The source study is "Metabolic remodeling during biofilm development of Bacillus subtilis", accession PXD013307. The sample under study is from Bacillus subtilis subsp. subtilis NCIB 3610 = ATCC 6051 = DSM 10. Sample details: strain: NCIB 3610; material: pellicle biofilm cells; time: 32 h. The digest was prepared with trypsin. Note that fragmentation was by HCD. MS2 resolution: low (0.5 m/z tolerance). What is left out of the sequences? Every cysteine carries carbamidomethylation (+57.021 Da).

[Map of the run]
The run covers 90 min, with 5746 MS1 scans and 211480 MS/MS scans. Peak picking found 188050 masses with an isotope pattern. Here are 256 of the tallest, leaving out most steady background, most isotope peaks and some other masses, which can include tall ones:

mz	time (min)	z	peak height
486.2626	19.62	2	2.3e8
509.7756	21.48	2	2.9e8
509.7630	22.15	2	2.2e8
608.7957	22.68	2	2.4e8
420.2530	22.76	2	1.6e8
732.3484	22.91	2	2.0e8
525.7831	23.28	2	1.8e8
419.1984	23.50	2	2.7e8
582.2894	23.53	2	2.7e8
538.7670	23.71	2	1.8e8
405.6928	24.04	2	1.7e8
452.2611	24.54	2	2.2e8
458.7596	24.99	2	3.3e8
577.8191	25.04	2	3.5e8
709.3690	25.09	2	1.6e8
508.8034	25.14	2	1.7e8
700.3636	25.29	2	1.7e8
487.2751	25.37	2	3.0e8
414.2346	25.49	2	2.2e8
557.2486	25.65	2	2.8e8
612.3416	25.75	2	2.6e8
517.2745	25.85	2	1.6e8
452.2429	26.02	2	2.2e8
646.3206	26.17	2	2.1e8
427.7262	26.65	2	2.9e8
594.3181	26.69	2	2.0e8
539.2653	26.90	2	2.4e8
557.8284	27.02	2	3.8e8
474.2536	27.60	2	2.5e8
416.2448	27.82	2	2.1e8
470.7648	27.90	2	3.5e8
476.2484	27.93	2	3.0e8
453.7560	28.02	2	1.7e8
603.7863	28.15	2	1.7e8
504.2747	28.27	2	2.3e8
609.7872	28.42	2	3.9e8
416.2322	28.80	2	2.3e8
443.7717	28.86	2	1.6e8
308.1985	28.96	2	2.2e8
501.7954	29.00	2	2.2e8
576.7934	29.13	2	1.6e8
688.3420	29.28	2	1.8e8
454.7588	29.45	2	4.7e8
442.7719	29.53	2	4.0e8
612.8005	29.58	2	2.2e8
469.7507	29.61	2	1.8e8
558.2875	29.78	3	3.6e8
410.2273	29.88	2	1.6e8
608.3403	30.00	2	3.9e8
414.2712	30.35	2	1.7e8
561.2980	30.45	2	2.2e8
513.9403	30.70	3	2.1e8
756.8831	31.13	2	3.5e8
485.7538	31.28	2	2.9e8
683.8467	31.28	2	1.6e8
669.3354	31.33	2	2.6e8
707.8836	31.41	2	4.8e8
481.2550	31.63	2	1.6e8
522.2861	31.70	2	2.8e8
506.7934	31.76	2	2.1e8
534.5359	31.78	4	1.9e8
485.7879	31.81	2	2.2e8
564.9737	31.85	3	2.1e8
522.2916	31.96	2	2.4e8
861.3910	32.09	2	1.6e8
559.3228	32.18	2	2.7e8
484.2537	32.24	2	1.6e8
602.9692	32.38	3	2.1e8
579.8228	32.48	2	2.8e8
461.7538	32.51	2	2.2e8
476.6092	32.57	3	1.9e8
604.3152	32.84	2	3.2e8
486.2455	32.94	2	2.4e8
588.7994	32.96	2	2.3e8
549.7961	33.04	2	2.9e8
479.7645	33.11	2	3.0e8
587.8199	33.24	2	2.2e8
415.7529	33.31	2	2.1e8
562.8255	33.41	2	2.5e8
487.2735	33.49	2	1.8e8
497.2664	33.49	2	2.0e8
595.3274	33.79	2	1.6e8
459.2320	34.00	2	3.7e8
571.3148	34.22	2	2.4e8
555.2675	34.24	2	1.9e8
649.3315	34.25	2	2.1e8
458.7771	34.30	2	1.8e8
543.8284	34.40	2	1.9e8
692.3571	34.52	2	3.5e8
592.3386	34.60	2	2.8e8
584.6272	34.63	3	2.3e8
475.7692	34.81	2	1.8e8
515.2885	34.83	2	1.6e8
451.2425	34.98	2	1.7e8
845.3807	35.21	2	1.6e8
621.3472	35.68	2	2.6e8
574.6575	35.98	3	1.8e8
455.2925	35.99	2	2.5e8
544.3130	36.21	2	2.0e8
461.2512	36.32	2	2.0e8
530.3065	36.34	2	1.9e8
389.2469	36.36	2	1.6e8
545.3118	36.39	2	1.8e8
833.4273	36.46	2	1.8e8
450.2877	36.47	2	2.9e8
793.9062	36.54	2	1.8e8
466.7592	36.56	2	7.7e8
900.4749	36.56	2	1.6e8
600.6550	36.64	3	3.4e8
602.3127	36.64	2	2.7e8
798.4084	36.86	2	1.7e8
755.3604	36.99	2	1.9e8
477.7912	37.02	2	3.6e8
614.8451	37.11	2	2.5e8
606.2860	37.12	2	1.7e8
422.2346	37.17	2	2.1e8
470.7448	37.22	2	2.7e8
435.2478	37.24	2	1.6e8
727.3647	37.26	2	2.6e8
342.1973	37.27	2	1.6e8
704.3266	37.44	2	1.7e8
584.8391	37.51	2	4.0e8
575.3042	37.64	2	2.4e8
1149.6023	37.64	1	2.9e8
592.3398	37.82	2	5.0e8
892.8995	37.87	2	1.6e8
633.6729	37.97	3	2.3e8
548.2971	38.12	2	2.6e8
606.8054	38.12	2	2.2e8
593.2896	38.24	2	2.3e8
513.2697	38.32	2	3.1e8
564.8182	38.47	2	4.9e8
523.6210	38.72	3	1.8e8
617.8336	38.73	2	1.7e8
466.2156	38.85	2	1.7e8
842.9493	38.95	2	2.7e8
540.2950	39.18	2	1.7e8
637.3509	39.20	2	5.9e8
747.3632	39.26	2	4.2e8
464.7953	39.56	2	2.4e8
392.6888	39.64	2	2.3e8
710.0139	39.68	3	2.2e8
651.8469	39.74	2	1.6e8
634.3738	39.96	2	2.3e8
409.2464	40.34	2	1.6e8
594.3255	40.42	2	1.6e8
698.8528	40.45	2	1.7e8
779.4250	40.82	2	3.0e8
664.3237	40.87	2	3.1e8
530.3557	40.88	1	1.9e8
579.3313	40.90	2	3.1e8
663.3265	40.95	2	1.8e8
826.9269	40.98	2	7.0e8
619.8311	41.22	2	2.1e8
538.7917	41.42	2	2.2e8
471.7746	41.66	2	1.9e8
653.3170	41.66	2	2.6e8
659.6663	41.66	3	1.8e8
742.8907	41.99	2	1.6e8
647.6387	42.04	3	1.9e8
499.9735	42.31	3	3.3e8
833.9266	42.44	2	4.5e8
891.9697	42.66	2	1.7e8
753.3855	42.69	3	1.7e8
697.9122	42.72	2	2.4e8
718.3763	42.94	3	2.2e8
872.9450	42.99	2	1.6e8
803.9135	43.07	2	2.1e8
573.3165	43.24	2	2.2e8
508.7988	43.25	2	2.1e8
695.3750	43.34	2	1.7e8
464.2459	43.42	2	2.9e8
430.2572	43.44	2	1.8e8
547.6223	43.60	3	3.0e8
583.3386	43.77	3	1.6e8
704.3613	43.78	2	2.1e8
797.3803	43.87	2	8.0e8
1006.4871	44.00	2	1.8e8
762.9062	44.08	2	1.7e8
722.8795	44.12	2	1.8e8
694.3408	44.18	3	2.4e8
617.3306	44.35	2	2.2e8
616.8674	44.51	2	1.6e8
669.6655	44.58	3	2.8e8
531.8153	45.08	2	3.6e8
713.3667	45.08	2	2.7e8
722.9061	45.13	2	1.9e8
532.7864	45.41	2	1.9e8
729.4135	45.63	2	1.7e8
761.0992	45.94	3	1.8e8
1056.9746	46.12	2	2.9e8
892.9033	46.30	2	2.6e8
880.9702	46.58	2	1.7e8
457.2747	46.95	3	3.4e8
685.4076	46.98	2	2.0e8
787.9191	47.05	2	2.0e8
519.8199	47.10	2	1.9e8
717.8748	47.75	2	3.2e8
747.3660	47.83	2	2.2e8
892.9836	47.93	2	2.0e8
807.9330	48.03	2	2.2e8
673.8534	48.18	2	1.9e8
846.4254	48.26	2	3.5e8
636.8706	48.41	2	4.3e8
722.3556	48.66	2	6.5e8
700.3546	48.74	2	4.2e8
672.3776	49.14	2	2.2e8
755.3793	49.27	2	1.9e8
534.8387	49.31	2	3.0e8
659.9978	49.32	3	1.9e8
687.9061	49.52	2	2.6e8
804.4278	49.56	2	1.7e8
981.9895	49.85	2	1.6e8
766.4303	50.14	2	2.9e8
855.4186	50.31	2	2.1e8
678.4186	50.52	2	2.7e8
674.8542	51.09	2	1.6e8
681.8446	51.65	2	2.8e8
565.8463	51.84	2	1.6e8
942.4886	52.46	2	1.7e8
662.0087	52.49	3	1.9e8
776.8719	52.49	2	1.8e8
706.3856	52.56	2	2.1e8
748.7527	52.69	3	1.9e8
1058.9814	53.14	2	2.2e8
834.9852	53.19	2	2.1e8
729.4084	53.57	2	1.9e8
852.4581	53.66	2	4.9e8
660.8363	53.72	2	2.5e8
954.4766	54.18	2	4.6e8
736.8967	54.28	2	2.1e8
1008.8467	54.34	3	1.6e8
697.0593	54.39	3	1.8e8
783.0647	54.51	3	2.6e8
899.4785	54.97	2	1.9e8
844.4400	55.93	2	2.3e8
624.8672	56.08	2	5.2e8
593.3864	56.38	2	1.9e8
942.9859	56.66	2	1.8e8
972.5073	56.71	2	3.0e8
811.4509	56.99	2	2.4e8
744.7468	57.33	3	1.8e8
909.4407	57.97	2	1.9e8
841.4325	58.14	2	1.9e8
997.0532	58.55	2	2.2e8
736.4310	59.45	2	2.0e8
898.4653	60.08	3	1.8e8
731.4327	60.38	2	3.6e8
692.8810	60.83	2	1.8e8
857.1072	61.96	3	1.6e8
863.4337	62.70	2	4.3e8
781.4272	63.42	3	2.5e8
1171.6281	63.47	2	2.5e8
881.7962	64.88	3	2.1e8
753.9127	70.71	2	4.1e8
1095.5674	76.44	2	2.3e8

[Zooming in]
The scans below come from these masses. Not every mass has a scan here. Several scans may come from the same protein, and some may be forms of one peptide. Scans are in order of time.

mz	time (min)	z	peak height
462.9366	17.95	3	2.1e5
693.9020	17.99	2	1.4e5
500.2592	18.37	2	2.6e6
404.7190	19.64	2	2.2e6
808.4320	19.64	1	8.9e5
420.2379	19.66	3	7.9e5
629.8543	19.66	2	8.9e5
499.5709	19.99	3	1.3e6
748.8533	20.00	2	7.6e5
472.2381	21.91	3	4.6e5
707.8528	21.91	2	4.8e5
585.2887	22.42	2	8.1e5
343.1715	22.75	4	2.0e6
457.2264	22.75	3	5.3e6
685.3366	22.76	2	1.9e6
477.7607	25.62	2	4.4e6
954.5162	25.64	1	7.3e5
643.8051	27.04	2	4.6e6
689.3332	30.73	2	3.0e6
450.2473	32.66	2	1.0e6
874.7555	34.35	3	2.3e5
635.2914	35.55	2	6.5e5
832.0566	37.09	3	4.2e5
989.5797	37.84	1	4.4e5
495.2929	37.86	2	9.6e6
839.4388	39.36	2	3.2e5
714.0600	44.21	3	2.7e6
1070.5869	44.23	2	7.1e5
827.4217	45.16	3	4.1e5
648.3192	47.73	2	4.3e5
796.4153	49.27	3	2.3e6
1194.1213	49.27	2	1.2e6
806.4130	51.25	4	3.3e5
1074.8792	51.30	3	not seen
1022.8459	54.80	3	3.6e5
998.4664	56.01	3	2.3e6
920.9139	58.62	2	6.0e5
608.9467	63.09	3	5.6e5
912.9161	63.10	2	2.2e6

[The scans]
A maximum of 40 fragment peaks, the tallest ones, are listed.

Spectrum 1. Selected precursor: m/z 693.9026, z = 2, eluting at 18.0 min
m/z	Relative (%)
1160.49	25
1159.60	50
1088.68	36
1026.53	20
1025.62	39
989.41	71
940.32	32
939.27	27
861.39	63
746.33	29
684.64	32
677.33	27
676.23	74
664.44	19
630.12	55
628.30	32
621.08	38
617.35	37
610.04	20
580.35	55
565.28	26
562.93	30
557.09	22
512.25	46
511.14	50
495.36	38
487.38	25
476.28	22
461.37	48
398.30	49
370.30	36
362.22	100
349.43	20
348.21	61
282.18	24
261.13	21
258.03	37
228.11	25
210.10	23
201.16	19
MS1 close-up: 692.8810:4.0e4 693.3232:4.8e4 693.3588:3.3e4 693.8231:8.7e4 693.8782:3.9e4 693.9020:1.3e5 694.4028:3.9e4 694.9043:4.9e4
Leading candidate: KVAVKDEGVVSQK 99%
Interpreted peaks:
b2-H2O 210.10
b2 228.11
b3-NH3 282.18
y3 362.22
a4 370.30
b4 398.30
y4 461.37
y9^2 495.36
b11^2 557.09
y11^2 580.35
y6 617.35
b12^2 or y12-H2O^2 621.08
y12^2 630.12
parent-H2O^2 684.64
y7 746.33
y8 861.39
y9 989.41
b10 1025.62
b10 isotope 1026.53
y10 1088.68
y11 1159.60
y11 isotope 1160.49

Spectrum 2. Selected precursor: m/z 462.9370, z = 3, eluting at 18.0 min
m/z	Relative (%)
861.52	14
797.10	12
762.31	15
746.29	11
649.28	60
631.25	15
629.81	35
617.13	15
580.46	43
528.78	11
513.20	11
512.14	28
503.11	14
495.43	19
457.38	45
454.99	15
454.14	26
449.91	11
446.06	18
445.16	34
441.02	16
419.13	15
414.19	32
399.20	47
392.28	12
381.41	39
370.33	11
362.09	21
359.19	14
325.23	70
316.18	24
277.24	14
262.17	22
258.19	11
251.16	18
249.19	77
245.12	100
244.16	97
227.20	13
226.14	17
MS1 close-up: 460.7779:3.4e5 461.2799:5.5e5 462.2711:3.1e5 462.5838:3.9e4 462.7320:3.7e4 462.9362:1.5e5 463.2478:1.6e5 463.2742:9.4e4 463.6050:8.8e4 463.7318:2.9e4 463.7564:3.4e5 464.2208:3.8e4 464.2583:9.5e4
The same neutral mass as scan 1, in a different charge state and at about the same time. Recurring here: that scan's y3, y7, y8, y9^2, y11^2 and y12^2.
Leading candidate: KVAVKDEGVVSQK 99%
Interpreted peaks:
y2-NH3 258.19
y3 362.09
a4 370.33
b8^2 414.19
y9^2 495.43
y11^2 580.46
y12^2 629.81
y7 746.29
y8 861.52

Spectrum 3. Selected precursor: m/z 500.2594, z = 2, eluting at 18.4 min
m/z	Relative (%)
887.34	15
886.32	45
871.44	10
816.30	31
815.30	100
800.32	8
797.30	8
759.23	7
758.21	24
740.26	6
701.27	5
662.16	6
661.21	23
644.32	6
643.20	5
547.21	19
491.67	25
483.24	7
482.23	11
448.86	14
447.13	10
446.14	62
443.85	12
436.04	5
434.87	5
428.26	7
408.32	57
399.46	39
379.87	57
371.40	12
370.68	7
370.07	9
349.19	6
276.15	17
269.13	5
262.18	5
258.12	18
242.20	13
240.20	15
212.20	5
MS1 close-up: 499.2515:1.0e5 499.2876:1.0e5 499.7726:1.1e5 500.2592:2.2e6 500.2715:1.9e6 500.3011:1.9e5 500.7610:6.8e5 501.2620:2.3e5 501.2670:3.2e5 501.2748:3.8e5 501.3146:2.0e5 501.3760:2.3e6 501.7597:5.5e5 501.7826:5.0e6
Leading candidate: LAGPNTPSDK 99%
Interpreted peaks:
b3 242.20
y2 262.18
y3 349.19
y7-H2O^2 370.68
y7^2 379.87
y8^2 408.32
y4-H2O 428.26
b5-NH3 436.04
y9^2 443.85
y4 446.14
y4 isotope 447.13
y5 547.21
y6-H2O 643.20
y6-NH3 644.32
y6 661.21
y6 isotope 662.16
y7-H2O 740.26
y7 758.21
y7 isotope 759.23
y8-H2O 797.30
y8 815.30
y8 isotope 816.30
y9 886.32
y9 isotope 887.34

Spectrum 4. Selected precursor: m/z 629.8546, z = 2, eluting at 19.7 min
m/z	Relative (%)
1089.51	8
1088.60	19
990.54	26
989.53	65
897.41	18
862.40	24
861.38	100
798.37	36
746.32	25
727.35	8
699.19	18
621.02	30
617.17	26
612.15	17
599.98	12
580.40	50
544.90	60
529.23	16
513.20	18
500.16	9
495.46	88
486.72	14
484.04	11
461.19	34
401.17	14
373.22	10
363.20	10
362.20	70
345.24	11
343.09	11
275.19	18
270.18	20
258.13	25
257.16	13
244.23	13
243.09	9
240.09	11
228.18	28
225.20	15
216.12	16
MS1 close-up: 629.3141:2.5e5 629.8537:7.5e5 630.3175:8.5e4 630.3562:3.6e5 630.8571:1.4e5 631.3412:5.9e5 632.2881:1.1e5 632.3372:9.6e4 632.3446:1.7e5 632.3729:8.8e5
Compared with scan 2, this peptide measures about 128.09 Da lighter. Shared peaks include that scan's y3, y7, y8, y9^2 and y11^2.
Leading candidate: VAVKDEGVVSQK 99%
Interpreted peaks:
y2-H2O 257.16
y2-NH3 258.13
b3 270.18
y2 275.19
y3 362.20
y3 isotope 363.20
y4 461.19
y9^2 495.46
b5 513.20
y10^2 544.90
y11^2 580.40
y6 617.17
parent-H2O^2 621.02
b7 699.19
y7 746.32
b8 798.37
y8 861.38
y8 isotope 862.40
b9 897.41
y9 989.53
y9 isotope 990.54
y10 1088.60
y10 isotope 1089.51

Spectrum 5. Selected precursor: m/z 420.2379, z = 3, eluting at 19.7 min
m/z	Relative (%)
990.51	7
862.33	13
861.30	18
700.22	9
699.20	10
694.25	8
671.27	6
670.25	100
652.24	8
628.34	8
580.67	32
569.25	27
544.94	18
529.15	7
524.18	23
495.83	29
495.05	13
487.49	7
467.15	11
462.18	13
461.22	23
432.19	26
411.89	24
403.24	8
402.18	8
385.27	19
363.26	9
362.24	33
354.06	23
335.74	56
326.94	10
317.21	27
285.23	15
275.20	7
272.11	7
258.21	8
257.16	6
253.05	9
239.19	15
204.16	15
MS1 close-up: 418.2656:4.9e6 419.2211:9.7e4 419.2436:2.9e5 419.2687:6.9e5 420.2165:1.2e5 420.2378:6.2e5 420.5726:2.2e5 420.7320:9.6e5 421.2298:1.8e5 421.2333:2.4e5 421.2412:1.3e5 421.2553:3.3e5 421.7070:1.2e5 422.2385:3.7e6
Same neutral mass as scan 4, at another charge and at about the same time. Recurring here: scan 4's b7, y2, y3, y4, y8, y10^2 and y11^2.
Leading candidate: VAVKDEGVVSQK 99%
Interpreted peaks:
y2 275.20
y3 362.24
y3 isotope 363.26
y4 461.22
y9^2 or b5-H2O 495.05
y10^2 544.94
y11^2 580.67
b7 699.20
y8 861.30

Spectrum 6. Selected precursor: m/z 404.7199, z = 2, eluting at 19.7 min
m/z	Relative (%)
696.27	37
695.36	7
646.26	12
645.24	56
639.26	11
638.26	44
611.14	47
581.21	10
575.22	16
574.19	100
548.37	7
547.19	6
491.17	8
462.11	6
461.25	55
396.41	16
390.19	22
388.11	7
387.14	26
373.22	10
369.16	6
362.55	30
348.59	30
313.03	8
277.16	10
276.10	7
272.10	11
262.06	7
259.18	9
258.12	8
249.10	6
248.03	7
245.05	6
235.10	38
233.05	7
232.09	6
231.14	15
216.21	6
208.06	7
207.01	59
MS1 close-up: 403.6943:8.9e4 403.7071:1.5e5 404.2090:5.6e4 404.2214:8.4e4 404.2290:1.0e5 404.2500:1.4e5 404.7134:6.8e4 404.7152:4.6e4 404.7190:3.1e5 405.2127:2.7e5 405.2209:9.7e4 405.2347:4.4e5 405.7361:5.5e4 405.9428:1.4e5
Leading candidate: YALAQSR 99%
Interpreted peaks:
a2 207.01
y4^2 231.14
b2 235.10
y2-NH3 245.05
y2 262.06
y3-NH3 373.22
y3 390.19
y4 461.25
y4 isotope 462.11
b5 547.19
y5 574.19
y5 isotope 575.22
y6 645.24
y6 isotope 646.26

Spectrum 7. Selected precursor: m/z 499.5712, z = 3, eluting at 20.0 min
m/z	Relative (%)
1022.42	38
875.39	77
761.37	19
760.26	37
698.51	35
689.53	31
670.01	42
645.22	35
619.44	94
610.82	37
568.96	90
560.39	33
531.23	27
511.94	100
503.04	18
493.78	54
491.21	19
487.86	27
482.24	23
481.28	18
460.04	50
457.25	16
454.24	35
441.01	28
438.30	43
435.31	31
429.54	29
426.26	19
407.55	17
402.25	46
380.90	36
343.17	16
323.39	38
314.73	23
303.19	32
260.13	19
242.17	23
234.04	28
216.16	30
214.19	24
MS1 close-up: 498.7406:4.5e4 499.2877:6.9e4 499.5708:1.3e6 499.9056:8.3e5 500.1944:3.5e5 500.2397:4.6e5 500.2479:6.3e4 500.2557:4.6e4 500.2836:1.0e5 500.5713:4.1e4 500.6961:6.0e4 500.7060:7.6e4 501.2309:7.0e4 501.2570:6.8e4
Leading candidate: TGTTNFDDNEVKR 99%
Interpreted peaks:
b3 260.13
y2 303.19
y5^2 323.39
b4-H2O 343.17
y6^2 380.90
y3 402.25
y7^2 438.30
b5-H2O 457.25
parent-H2O^3 493.78
y8^2 511.94
y4 531.23
y9^2 568.96
y10^2 619.44
y5 645.22
y11^2 670.01
y12^2 698.51
y6 760.26
y6 isotope 761.37
y7 875.39
y8 1022.42

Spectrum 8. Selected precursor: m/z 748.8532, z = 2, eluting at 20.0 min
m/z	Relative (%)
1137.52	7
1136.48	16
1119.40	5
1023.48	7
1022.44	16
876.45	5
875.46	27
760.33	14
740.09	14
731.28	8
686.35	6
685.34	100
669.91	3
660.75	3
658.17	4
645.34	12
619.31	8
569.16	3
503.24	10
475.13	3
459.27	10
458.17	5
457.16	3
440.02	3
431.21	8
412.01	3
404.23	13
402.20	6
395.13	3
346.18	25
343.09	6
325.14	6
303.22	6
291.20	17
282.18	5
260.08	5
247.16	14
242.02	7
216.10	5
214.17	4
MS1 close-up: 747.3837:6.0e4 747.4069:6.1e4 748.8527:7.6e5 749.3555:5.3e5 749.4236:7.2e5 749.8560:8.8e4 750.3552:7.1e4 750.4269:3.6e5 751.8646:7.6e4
Same neutral mass as scan 7, in a different charge state and at about the same time. The peaks in common include scan 7's y2, y3, y5, y6, y7, y8, y10^2 and y11^2.
Leading candidate: TGTTNFDDNEVKR 99%
Interpreted peaks:
b3-H2O 242.02
b3 260.08
y2 303.22
b4-H2O 343.09
y3 402.20
b5-H2O 457.16
b5-NH3 458.17
b5 475.13
y10^2 619.31
y5 645.34
y11-H2O^2 660.75
y11^2 669.91
parent-H2O^2 740.09
y6 760.33
y7 875.46
y7 isotope 876.45
y8 1022.44
y8 isotope 1023.48
y9-NH3 1119.40
y9 1136.48
y9 isotope 1137.52

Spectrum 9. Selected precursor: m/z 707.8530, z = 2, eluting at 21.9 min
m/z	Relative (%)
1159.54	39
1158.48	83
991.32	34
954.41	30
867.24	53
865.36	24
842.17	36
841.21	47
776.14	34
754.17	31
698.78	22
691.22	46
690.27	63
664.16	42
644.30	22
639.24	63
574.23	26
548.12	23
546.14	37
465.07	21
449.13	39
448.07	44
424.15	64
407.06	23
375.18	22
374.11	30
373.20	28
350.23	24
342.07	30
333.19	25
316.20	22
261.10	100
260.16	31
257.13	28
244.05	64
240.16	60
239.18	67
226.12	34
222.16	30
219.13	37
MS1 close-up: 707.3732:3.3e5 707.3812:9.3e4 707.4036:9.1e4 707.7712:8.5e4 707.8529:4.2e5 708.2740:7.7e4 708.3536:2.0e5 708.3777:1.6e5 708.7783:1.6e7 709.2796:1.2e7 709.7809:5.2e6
Leading candidate: KQGFISDSQYNK 99%
Interpreted peaks:
b2-H2O 239.18
b2 257.13
y2 261.10
y3-NH3 407.06
y3 424.15
b5 574.23
y5 639.24
b6-NH3 644.30
parent-H2O^2 698.78
y6 754.17
y7 841.21
y8 954.41
b9 991.32
y10 1158.48
y10 isotope 1159.54

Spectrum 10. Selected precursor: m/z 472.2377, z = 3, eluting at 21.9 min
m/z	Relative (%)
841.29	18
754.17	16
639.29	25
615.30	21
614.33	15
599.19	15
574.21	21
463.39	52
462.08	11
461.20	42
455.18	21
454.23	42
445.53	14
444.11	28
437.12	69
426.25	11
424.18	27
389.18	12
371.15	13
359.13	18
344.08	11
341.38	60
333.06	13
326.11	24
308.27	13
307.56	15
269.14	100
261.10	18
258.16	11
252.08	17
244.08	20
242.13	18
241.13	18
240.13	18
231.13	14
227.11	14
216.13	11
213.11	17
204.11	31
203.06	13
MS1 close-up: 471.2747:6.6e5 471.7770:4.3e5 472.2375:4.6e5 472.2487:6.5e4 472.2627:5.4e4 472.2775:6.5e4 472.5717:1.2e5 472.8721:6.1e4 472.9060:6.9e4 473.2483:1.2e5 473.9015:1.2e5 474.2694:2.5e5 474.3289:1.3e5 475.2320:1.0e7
Same neutral mass as scan 9, in a different charge state and at about the same time. Shared peaks include scan 9's b5, y2, y3, y5, y6 and y7.
Leading candidate: KQGFISDSQYNK 99%
Interpreted peaks:
b4^2 231.13
b2-NH3 240.13
y2-NH3 244.08
y2 261.10
b7^2 389.18
y3 424.18
b4 461.20
b4 isotope 462.08
b5 574.21
y5 639.29
y6 754.17
y7 841.29

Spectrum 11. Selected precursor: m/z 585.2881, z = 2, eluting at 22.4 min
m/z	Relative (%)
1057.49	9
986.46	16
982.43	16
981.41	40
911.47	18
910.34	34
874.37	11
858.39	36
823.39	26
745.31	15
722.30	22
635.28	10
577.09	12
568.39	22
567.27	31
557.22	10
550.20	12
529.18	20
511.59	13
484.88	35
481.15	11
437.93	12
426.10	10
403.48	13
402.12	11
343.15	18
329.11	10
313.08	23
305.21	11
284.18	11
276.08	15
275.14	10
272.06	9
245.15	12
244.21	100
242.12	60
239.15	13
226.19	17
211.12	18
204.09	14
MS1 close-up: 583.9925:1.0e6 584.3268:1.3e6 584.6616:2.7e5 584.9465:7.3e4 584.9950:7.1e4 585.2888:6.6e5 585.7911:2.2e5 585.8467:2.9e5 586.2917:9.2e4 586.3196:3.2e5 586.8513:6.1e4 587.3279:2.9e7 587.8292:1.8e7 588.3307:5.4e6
Leading candidate: STASTSYEVPK 99%
Interpreted peaks:
y2-H2O 226.19
b3-H2O 242.12
y2 244.21
b4-H2O 329.11
y3 343.15
y5 635.28
y6 722.30
y7 823.39
y8 910.34
y8 isotope 911.47
y9 981.41
y9 isotope 982.43

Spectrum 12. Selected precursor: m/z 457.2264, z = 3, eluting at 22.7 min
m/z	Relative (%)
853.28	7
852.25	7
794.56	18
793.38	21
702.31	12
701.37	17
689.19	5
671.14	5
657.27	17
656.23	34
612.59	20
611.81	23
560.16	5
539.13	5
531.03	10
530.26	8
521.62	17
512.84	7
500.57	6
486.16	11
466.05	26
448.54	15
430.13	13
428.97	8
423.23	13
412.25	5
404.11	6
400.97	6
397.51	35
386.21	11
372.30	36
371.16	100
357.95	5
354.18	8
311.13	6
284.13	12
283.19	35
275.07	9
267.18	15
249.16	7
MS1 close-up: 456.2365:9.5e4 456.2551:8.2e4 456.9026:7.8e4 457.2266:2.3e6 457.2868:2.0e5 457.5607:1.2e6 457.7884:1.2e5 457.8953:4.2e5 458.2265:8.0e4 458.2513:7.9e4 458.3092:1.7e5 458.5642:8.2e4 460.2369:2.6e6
Leading candidate: FYEHHGIDPVR 99%
Interpreted peaks:
a2 283.19
b2 311.13
y3 371.16
y3 isotope 372.30
b6^2 386.21
y7^2 397.51
a3 412.25
y8^2 466.05
y4 486.16
y9^2 530.26
y10^2 611.81
y6 656.23
y6 isotope 657.27
y7 793.38

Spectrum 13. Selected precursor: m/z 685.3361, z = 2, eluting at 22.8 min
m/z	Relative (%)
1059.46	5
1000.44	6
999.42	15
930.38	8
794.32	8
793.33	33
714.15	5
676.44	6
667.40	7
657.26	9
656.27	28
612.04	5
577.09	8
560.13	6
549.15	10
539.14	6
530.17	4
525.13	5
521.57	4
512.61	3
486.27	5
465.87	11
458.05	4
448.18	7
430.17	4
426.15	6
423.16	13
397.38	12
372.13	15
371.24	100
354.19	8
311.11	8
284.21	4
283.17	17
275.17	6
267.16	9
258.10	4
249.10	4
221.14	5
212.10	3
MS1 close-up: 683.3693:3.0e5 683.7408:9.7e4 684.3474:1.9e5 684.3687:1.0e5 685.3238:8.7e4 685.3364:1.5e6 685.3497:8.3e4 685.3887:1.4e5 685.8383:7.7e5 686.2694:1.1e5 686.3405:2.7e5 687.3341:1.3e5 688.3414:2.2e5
Same neutral mass as scan 12, at another charge and at about the same time. Recurring here: that scan's b2, y3, y4, y6, y7, y7^2, y8^2 and y9^2.
Leading candidate: FYEHHGIDPVR 99%
Interpreted peaks:
a2 283.17
b2 311.11
y3-NH3 354.19
y3 371.24
y3 isotope 372.13
y7^2 397.38
y8^2 465.87
y4 486.27
y9^2 530.17
a4 549.15
b4 577.09
y6 656.27
y6 isotope 657.26
parent-H2O^2 676.44
b5 714.15
y7 793.33
y7 isotope 794.32
y8 930.38
b8 999.42
b8 isotope 1000.44
y9 1059.46

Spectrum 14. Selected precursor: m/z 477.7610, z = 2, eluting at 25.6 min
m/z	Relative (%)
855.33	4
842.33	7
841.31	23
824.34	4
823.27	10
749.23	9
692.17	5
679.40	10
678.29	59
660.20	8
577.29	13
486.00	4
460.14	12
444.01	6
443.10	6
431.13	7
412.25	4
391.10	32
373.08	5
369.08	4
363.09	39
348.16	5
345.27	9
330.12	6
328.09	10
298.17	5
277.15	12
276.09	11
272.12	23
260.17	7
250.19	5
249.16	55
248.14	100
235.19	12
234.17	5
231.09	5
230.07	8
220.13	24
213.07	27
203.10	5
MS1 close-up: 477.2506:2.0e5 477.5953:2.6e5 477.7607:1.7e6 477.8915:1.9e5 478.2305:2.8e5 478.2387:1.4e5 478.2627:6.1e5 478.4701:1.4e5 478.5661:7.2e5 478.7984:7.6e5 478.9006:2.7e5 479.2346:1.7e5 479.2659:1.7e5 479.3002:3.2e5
Leading candidate: IYTTLDTK 99%
Interpreted peaks:
y2-H2O 230.07
y2 248.14
b2 277.15
y3 363.09
y5 577.29
y6 678.29
y6 isotope 679.40
y7-H2O 823.27
y7 841.31
y7 isotope 842.33

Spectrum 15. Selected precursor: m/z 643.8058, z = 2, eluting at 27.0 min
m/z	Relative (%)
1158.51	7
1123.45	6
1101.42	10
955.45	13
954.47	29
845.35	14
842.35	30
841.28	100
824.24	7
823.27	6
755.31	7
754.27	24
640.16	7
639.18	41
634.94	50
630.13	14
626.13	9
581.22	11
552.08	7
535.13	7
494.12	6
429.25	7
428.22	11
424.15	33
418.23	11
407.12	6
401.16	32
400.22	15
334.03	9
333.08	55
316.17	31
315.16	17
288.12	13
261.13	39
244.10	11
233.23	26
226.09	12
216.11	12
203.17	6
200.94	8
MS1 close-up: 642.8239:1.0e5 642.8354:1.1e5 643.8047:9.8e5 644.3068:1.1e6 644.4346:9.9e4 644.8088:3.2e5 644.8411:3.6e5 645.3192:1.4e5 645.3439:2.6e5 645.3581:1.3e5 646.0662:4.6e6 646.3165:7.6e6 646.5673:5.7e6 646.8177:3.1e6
Compared with scan 10, this peptide measures about 128.09 Da lighter. Shared peaks include scan 10's y2, y3, y5, y6 and y7. Shifted by that mass: scan 10's b4 to 333.08 (b3 here).
Leading candidate: QGFISDSQYNK 99%
Interpreted peaks:
y2-NH3 244.10
y2 261.13
b3-H2O 315.16
b3 333.08
y3-NH3 407.12
a4 418.23
y3 424.15
b4-H2O 428.22
y4-NH3 535.13
y4 552.08
b6-H2O 630.13
parent-H2O^2 634.94
y5 639.18
y5 isotope 640.16
y6 754.27
y6 isotope 755.31
y7-H2O 823.27
y7-NH3 824.24
y7 841.28
y7 isotope 842.35
b8-H2O 845.35
y8 954.47
y8 isotope 955.45
y9 1101.42
b10-NH3 1123.45
y10 1158.51

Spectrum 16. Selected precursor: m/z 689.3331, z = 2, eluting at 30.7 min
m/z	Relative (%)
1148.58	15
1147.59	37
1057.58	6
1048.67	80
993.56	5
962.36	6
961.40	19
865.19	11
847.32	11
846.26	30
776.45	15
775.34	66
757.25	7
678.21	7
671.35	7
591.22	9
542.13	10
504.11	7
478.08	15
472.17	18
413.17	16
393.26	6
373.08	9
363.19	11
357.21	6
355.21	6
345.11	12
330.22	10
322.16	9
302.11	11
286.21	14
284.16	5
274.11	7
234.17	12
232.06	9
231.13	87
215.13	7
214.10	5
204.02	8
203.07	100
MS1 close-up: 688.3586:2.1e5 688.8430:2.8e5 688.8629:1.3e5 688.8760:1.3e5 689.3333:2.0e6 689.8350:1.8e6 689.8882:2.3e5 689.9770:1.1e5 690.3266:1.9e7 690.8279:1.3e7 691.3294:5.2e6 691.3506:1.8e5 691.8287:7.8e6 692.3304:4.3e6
Leading candidate: VMVSDAPSLDESK 99%
Interpreted peaks:
a2 203.07
b2-NH3 214.10
b2 231.13
y2 234.17
a3 302.11
b3 330.22
y3-H2O 345.11
y3 363.19
y4 478.08
a5 504.11
y5 591.22
y6 678.21
y7-H2O 757.25
y7 775.34
y7 isotope 776.45
y8 846.26
y8 isotope 847.32
y9 961.40
y9 isotope 962.36
y10 1048.67
y11 1147.59
y11 isotope 1148.58

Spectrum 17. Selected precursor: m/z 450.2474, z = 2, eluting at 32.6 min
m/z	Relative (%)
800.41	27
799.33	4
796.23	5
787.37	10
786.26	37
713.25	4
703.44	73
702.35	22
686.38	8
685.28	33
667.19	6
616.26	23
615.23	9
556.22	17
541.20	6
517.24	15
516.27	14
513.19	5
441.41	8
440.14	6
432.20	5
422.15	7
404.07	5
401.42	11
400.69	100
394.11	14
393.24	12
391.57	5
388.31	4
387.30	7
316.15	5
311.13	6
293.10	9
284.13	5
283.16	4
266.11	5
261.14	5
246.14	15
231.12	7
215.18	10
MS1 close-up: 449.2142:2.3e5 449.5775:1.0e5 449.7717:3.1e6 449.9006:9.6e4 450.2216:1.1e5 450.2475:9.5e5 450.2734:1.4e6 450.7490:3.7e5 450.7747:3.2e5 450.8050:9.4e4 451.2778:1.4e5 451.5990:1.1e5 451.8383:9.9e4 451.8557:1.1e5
Leading candidate: LTEYFVK 99%
Interpreted peaks:
b2 215.18
y2 246.14
a3 316.15
y3 393.24
y6^2 394.11
y4 556.22
y5 685.28
y5 isotope 686.38
y6 786.26
y6 isotope 787.37

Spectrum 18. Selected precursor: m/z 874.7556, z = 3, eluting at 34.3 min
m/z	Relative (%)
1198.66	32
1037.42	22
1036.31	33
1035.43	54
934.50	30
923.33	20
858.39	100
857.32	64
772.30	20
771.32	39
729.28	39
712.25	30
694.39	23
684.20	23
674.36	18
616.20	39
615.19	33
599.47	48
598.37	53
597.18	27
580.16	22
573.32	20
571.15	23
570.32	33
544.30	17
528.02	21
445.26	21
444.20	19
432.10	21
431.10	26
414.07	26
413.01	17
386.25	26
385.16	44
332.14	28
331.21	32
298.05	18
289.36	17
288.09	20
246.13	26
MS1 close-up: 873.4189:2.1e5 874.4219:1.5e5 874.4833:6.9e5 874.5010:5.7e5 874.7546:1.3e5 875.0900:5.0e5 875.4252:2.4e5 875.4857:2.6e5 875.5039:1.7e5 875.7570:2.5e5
Leading candidate: KWSTYEQIDDSAYTYSNGKPIR 90%
Interpreted peaks:
y2 288.09
b2-NH3 298.05
y3 385.16
y5 570.32
y6 684.20
y7 771.32
y7 isotope 772.30
b7 923.33
y8 934.50
y9 1035.43
y10 1198.66

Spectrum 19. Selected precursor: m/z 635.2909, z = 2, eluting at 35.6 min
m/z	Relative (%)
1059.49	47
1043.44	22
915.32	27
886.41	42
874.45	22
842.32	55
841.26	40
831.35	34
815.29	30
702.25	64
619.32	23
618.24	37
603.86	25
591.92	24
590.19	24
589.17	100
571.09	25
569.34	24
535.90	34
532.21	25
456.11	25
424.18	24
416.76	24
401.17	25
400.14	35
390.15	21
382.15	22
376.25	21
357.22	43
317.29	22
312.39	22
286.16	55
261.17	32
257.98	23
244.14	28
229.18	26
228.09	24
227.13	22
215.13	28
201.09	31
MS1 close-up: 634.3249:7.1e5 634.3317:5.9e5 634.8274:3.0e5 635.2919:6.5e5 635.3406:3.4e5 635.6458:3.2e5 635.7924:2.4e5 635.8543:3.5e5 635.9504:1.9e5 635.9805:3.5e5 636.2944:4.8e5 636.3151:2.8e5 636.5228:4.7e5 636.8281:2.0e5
Compared with scan 15, the neutral mass is about 17.03 Da lighter. Recurring here: that scan's y2, y3 and y7.
Leading candidate: [Gln->pyro-Glu]-QGFISDSQYNK 90%
Interpreted peaks:
y2-NH3 244.14
y2 261.17
y3 424.18
y7 841.26

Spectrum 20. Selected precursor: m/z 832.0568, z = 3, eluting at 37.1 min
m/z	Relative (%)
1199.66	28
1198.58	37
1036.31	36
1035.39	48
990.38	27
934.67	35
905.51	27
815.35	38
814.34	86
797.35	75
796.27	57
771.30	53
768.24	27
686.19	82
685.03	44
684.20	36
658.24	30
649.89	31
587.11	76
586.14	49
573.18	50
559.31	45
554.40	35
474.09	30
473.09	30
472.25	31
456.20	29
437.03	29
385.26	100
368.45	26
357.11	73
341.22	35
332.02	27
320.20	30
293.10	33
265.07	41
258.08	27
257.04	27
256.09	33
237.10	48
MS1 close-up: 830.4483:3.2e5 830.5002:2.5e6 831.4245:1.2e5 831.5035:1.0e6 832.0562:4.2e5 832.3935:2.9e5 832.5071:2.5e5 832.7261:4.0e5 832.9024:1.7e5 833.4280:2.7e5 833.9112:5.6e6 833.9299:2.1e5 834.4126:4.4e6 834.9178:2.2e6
Relative to scan 18, this peptide measures about 128.10 Da lighter. Shared peaks include scan 18's y3, y6, y7, y8, y9 and y10.
Leading candidate: WSTYEQIDDSAYTYSNGKPIR 90%
Interpreted peaks:
b3-H2O 357.11
y3 385.26
y6 684.20
y7 771.30
y16-H2O^2 or b15^2 905.51
y8 934.67
y9 1035.39
y9 isotope 1036.31
y10 1198.58
y10 isotope 1199.66

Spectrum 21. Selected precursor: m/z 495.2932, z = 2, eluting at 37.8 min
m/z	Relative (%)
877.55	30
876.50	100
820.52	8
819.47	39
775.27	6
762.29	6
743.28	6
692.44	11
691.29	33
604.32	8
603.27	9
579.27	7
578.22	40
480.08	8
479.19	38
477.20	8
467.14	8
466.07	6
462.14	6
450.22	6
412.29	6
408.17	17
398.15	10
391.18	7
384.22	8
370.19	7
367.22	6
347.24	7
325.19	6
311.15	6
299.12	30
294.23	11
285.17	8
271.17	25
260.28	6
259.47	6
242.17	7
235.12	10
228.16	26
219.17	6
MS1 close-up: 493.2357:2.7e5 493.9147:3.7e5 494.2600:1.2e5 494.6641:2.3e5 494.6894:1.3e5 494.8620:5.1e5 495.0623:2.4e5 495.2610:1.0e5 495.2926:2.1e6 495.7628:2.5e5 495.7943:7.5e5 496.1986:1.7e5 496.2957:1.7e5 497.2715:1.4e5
Leading candidate: IGGALVANFK 99%
Interpreted peaks:
b3 228.16
a4 271.17
y2 294.23
b4 299.12
a5 384.22
y3-NH3 391.18
y3 408.17
b5 412.29
y4-NH3 462.14
y4 479.19
y4 isotope 480.08
y5 578.22
y5 isotope 579.27
y6 691.29
y6 isotope 692.44
y7 762.29
y8 819.47
y8 isotope 820.52
y9 876.50
y9 isotope 877.55

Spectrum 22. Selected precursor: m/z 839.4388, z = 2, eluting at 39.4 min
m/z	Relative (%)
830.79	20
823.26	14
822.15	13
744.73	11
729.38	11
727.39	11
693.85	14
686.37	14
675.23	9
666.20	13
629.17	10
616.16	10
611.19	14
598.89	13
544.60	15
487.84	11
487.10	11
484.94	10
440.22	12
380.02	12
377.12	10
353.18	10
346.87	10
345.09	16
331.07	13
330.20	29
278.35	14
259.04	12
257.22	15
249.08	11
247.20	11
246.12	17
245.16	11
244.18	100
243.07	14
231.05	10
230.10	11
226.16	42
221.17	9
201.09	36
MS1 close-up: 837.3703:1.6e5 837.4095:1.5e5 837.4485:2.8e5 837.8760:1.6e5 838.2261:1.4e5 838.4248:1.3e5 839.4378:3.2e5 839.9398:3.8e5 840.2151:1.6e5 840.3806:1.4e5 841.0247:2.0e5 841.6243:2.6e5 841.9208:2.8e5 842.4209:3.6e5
Leading candidate: SIEFNDGTKLDLTPK 99%
Interpreted peaks:
b2 201.09
y2-H2O 226.16
y2 244.18
b3 330.20
y3 345.09
y4-H2O 440.22
y6 686.37

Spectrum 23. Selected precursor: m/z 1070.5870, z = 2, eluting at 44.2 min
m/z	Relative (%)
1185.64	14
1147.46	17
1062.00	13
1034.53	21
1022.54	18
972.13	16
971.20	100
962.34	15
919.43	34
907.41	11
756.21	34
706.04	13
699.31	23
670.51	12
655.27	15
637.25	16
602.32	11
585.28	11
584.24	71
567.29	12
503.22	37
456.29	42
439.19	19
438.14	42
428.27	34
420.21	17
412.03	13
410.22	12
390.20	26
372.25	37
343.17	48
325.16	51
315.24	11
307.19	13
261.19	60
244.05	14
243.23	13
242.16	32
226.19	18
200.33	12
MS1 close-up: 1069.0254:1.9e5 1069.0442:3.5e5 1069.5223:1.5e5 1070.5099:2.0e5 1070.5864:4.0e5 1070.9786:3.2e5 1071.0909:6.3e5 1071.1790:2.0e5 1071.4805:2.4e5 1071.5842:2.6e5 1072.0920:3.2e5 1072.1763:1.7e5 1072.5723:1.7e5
Leading candidate: AQPGSTIKPILDYGPVIENK 99%
Interpreted peaks:
y2-NH3 244.05
y2 261.19
y3 390.20
y4 503.22
y5 602.32
b7-H2O 637.25
b7 655.27
y12-H2O^2 670.51
y6 699.31
y7 756.21
y8 919.43
y18^2 971.20
y9 1034.53
y10 1147.46

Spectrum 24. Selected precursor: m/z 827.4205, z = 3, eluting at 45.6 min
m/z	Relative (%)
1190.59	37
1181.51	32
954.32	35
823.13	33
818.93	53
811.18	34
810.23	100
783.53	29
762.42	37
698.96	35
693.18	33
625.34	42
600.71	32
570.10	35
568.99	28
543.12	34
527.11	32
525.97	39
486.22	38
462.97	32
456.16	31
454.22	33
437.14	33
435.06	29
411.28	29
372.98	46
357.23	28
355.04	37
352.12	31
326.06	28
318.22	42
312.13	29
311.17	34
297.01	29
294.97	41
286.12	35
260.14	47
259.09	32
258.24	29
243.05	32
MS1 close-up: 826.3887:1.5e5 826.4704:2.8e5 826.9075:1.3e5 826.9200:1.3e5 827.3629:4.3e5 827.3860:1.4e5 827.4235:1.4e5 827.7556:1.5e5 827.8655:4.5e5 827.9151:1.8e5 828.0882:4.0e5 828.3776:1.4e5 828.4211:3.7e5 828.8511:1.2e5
Leading candidate: none found

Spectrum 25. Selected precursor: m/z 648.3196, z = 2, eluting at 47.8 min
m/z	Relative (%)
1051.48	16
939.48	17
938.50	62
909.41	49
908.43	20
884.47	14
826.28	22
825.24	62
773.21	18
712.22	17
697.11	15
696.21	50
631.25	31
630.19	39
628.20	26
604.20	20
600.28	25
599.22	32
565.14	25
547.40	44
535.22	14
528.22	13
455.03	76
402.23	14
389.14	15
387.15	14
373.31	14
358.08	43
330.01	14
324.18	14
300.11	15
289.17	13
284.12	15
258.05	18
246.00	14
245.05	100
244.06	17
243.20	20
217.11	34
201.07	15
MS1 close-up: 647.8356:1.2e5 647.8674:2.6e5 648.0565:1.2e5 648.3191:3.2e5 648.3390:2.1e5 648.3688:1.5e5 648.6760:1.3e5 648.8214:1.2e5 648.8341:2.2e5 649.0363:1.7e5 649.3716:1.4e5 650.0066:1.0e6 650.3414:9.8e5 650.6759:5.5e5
Leading candidate: DEILEMYLNR 99%
Interpreted peaks:
a2 217.11
b2 245.05
y2 289.17
a3 330.01
b3 358.08
y3 402.23
y4 565.14
y5 696.21
y5 isotope 697.11
y6 825.24
y6 isotope 826.28
y7 938.50
y7 isotope 939.48
y8 1051.48

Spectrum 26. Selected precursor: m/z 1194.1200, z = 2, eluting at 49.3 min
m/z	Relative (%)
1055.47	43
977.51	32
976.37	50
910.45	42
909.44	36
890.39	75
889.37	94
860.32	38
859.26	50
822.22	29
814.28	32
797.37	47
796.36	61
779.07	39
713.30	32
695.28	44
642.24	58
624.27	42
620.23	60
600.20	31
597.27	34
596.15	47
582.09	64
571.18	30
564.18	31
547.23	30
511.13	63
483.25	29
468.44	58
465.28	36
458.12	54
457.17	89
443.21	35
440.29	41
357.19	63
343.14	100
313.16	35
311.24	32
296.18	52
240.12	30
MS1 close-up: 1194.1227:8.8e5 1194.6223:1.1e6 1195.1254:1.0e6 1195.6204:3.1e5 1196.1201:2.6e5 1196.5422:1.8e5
Leading candidate: LTVEQAATLAGMPQSPTAYNPVK 99%
Interpreted peaks:
y3 343.14
b4 443.21
y4 457.17
b5 571.18
y5 620.23
b6-H2O 624.27
b6 642.24
b7-H2O or y13^2 695.28
b7 713.30
b8-H2O 796.36
b8 814.28
y8 889.37
b9-H2O 909.44
y9 976.37
y9 isotope 977.51
b11 1055.47

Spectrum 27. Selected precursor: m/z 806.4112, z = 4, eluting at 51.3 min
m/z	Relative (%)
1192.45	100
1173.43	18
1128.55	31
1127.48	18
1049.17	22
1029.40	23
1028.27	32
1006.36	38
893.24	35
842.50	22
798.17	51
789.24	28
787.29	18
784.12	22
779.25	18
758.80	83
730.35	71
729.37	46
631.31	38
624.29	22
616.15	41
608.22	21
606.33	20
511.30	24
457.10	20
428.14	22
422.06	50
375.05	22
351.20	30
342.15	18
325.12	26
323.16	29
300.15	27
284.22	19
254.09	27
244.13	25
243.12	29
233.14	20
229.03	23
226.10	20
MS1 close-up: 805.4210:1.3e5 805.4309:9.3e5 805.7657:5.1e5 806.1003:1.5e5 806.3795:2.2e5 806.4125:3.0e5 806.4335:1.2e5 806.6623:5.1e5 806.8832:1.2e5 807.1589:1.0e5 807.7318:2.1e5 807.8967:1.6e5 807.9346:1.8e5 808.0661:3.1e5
Leading candidate: RIFAQLIADVDDGSGSFEKPDSVVEATVEK 90%
Interpreted peaks:
y3 375.05
b7^2 422.06
b8^2 457.10
b5 616.15
b6 729.37
y14^2 789.24
b7 842.50
b9 1028.27
b9 isotope 1029.40
b10 1127.48
y11 1173.43

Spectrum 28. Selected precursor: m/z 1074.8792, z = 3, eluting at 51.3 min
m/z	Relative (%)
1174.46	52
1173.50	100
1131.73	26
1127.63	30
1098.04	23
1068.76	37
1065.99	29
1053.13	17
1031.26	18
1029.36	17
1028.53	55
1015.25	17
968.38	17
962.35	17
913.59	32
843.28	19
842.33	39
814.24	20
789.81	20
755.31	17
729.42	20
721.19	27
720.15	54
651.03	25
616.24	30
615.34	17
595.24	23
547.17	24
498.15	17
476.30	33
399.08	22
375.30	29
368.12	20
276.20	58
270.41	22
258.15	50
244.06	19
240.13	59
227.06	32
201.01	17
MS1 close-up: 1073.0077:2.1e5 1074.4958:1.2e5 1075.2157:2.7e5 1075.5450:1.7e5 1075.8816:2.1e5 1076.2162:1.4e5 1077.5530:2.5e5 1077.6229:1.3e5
The same neutral mass as scan 27, in a different charge state and at about the same time. Recurring here: that scan's b5, b6, b7, b9, b10, y3 and y11.
Leading candidate: RIFAQLIADVDDGSGSFEKPDSVVEATVEK 99%
Interpreted peaks:
y2-H2O 258.15
b2 270.41
y2 276.20
y3 375.30
b3-H2O 399.08
y4 476.30
y5 547.17
b5 616.24
b6 729.42
b7 842.33
b7 isotope 843.28
b8 913.59
b9 1028.53
b9 isotope 1029.36
parent-H2O^3 1068.76
y21^2 1098.04
b10 1127.63
b21^2 1131.73
y11 1173.50
y11 isotope 1174.46

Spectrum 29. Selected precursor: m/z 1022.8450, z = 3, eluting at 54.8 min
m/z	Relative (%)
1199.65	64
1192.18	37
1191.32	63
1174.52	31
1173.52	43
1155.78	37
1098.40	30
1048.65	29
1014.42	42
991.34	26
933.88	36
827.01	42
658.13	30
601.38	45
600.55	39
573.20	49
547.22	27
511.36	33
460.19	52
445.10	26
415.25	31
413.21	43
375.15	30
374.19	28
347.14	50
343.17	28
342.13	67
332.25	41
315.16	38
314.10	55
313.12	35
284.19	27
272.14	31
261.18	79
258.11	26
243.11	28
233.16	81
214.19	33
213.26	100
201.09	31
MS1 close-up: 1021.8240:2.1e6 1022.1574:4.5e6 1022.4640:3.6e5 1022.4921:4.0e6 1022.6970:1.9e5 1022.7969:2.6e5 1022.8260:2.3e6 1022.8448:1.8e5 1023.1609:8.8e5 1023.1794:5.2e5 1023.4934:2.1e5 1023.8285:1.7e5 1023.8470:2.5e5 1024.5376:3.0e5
Relative to scan 27, this peptide measures about 156.10 Da lighter. Shared peaks include that scan's y3 and y11. Moved by the same mass: that scan's b5 to 460.19 (b4 here), b6 to 573.20 (b5 here).
Leading candidate: IFAQLIADVDDGSGSFEKPDSVVEATVEK 90%
Interpreted peaks:
a2 233.16
b2-H2O 243.11
y2-H2O 258.11
b2 261.18
b3-H2O 314.10
b3 332.25
y3 375.15
b4 460.19
y5 547.22
b5 573.20
y6-H2O or a6 658.13
y18^2 933.88
y19^2 991.34
y20^2 1048.65
y21^2 1098.40
y22^2 1155.78
y11 1173.52
y11 isotope 1174.52
y23^2 1191.32

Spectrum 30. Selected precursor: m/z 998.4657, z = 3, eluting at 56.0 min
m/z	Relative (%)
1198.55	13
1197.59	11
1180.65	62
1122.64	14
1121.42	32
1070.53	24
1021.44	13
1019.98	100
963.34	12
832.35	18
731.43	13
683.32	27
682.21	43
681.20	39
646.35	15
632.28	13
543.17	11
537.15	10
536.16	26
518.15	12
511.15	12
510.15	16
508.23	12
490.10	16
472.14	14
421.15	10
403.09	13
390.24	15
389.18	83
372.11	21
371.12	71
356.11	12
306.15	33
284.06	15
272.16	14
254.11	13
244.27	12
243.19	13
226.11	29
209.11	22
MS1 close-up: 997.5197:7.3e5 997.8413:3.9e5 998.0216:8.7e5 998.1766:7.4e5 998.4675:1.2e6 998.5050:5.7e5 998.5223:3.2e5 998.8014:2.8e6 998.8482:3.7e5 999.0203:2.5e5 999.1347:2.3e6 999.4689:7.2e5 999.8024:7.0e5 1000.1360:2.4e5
Leading candidate: DSWFVGYTPQYTAAVWTGMGENEAGKK 90%
Interpreted peaks:
b3-H2O 371.12
b3-H2O isotope 372.11
b3 389.18
b3 isotope 390.24
y4 403.09
a4 508.23
b4-H2O 518.15
b4 536.16
b4 isotope 537.15
y6 646.35
y8 832.35
y9 963.34
y19^2 1019.98
y11 1121.42

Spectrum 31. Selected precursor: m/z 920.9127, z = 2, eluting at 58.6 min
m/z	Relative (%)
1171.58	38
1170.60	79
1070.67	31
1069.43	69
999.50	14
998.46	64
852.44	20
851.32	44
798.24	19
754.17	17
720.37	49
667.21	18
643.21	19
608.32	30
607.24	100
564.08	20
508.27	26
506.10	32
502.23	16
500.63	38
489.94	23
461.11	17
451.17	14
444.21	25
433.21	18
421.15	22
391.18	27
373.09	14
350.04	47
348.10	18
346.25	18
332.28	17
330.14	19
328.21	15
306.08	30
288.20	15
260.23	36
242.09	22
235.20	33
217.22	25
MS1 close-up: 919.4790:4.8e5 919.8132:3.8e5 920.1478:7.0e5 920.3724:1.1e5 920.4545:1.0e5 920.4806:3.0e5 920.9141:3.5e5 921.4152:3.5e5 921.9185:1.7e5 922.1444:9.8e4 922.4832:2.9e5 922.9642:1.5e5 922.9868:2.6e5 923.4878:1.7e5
Leading candidate: SAM[Oxidation]SDYTAFMITDMLK 99%
Interpreted peaks:
y2-H2O 242.09
y2 260.23
b3-H2O 288.20
b3 306.08
y3-H2O 373.09
y3 391.18
b5-H2O 489.94
y4 506.10
b5 508.27
y5 607.24
y5 isotope 608.32
a6 643.21
y11^2 667.21
y6 720.37
b7-H2O 754.17
y7 851.32
y7 isotope 852.44
y8 998.46
y8 isotope 999.50
y9 1069.43
y10 1170.60
y10 isotope 1171.58

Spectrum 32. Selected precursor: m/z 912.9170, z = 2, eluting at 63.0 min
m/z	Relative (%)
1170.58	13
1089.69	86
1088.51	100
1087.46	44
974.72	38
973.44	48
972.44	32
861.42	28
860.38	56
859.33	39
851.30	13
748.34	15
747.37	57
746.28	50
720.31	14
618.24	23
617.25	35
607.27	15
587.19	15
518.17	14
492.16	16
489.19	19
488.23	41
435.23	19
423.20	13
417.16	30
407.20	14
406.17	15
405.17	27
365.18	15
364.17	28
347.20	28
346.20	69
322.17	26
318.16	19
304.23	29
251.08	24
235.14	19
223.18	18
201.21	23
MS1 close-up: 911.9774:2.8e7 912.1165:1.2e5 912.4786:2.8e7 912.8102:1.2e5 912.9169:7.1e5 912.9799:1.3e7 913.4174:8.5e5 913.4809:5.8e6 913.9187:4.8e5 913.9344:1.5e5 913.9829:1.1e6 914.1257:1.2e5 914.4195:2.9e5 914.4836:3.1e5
Compared with scan 31, this peptide measures about 15.99 Da lighter. Shared peaks include that scan's y5, y6, y7 and y10. Moved by the same mass: scan 31's b5 to 492.16.
Leading candidate: SAMSDYTAFMITDMLK 90%
Interpreted peaks:
b5 492.16
y5 607.27
y6 720.31
y7 851.30
b10-H2O 1087.46
y10 1170.58

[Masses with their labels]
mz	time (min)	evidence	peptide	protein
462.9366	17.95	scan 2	KVAVKDEGVVSQK	ponA
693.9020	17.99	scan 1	KVAVKDEGVVSQK	ponA
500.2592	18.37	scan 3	LAGPNTPSDK	ponA
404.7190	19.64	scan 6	YALAQSR	ponA
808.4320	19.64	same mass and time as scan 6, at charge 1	YALAQSR	ponA
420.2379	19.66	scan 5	VAVKDEGVVSQK	ponA
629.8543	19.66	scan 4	VAVKDEGVVSQK	ponA
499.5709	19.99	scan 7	TGTTNFDDNEVKR	ponA
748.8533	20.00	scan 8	TGTTNFDDNEVKR	ponA
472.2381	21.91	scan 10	KQGFISDSQYNK	ponA
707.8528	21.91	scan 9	KQGFISDSQYNK	ponA
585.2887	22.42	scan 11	STASTSYEVPK	ponA
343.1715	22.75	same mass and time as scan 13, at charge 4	FYEHHGIDPVR	ponA
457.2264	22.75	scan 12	FYEHHGIDPVR	ponA
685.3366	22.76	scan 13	FYEHHGIDPVR	ponA
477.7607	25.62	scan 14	IYTTLDTK	ponA
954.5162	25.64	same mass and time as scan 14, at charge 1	IYTTLDTK	ponA
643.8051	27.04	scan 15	QGFISDSQYNK	ponA
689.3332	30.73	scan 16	VMVSDAPSLDESK	ponA
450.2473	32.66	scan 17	LTEYFVK	ponA
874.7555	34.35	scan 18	KWSTYEQIDDSAYTYSNGKPIR	ponA
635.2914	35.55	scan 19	[Gln->pyro-Glu]-QGFISDSQYNK	ponA
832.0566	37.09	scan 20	WSTYEQIDDSAYTYSNGKPIR	ponA
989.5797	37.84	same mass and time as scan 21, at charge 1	IGGALVANFK	ponA
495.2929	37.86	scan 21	IGGALVANFK	ponA
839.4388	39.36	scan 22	SIEFNDGTKLDLTPK	ponA
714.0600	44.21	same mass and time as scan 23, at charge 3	AQPGSTIKPILDYGPVIENK	ponA
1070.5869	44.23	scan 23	AQPGSTIKPILDYGPVIENK	ponA
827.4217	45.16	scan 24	unlabelled	-
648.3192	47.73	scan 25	DEILEMYLNR	ponA
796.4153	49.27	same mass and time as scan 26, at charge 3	LTVEQAATLAGMPQSPTAYNPVK	ponA
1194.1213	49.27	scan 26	LTVEQAATLAGMPQSPTAYNPVK	ponA
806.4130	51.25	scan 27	RIFAQLIADVDDGSGSFEKPDSVVEATVEK	ponA
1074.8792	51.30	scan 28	RIFAQLIADVDDGSGSFEKPDSVVEATVEK	ponA
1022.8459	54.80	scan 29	IFAQLIADVDDGSGSFEKPDSVVEATVEK	ponA
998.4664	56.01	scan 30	DSWFVGYTPQYTAAVWTGMGENEAGKK	ponA
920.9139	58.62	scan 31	SAM[Oxidation]SDYTAFMITDMLK	ponA
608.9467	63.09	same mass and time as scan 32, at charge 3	SAMSDYTAFMITDMLK	ponA
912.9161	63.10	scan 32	SAMSDYTAFMITDMLK	ponA

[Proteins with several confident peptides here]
- Scans 1, 2, 3, 4, 5, 6, 7, 8, 9, 10, 11, 12, 13, 14, 15, 16, 17, 18, 19, 20, 21, 22, 23, 25, 26, 27, 28, 29, 30, 31 and 32: 23 peptides of Penicillin-binding protein 1A/1B (ponA, P39793). These scans cover residues 58-70, 119-139, 186-195, 221-243, 261-272, 275-287, 323-330, 386-427, 441-447, 520-534, 537-552, 574-586, 596-622, 634-663, 670-679, 681-687 and 781-791 of its 914 residues.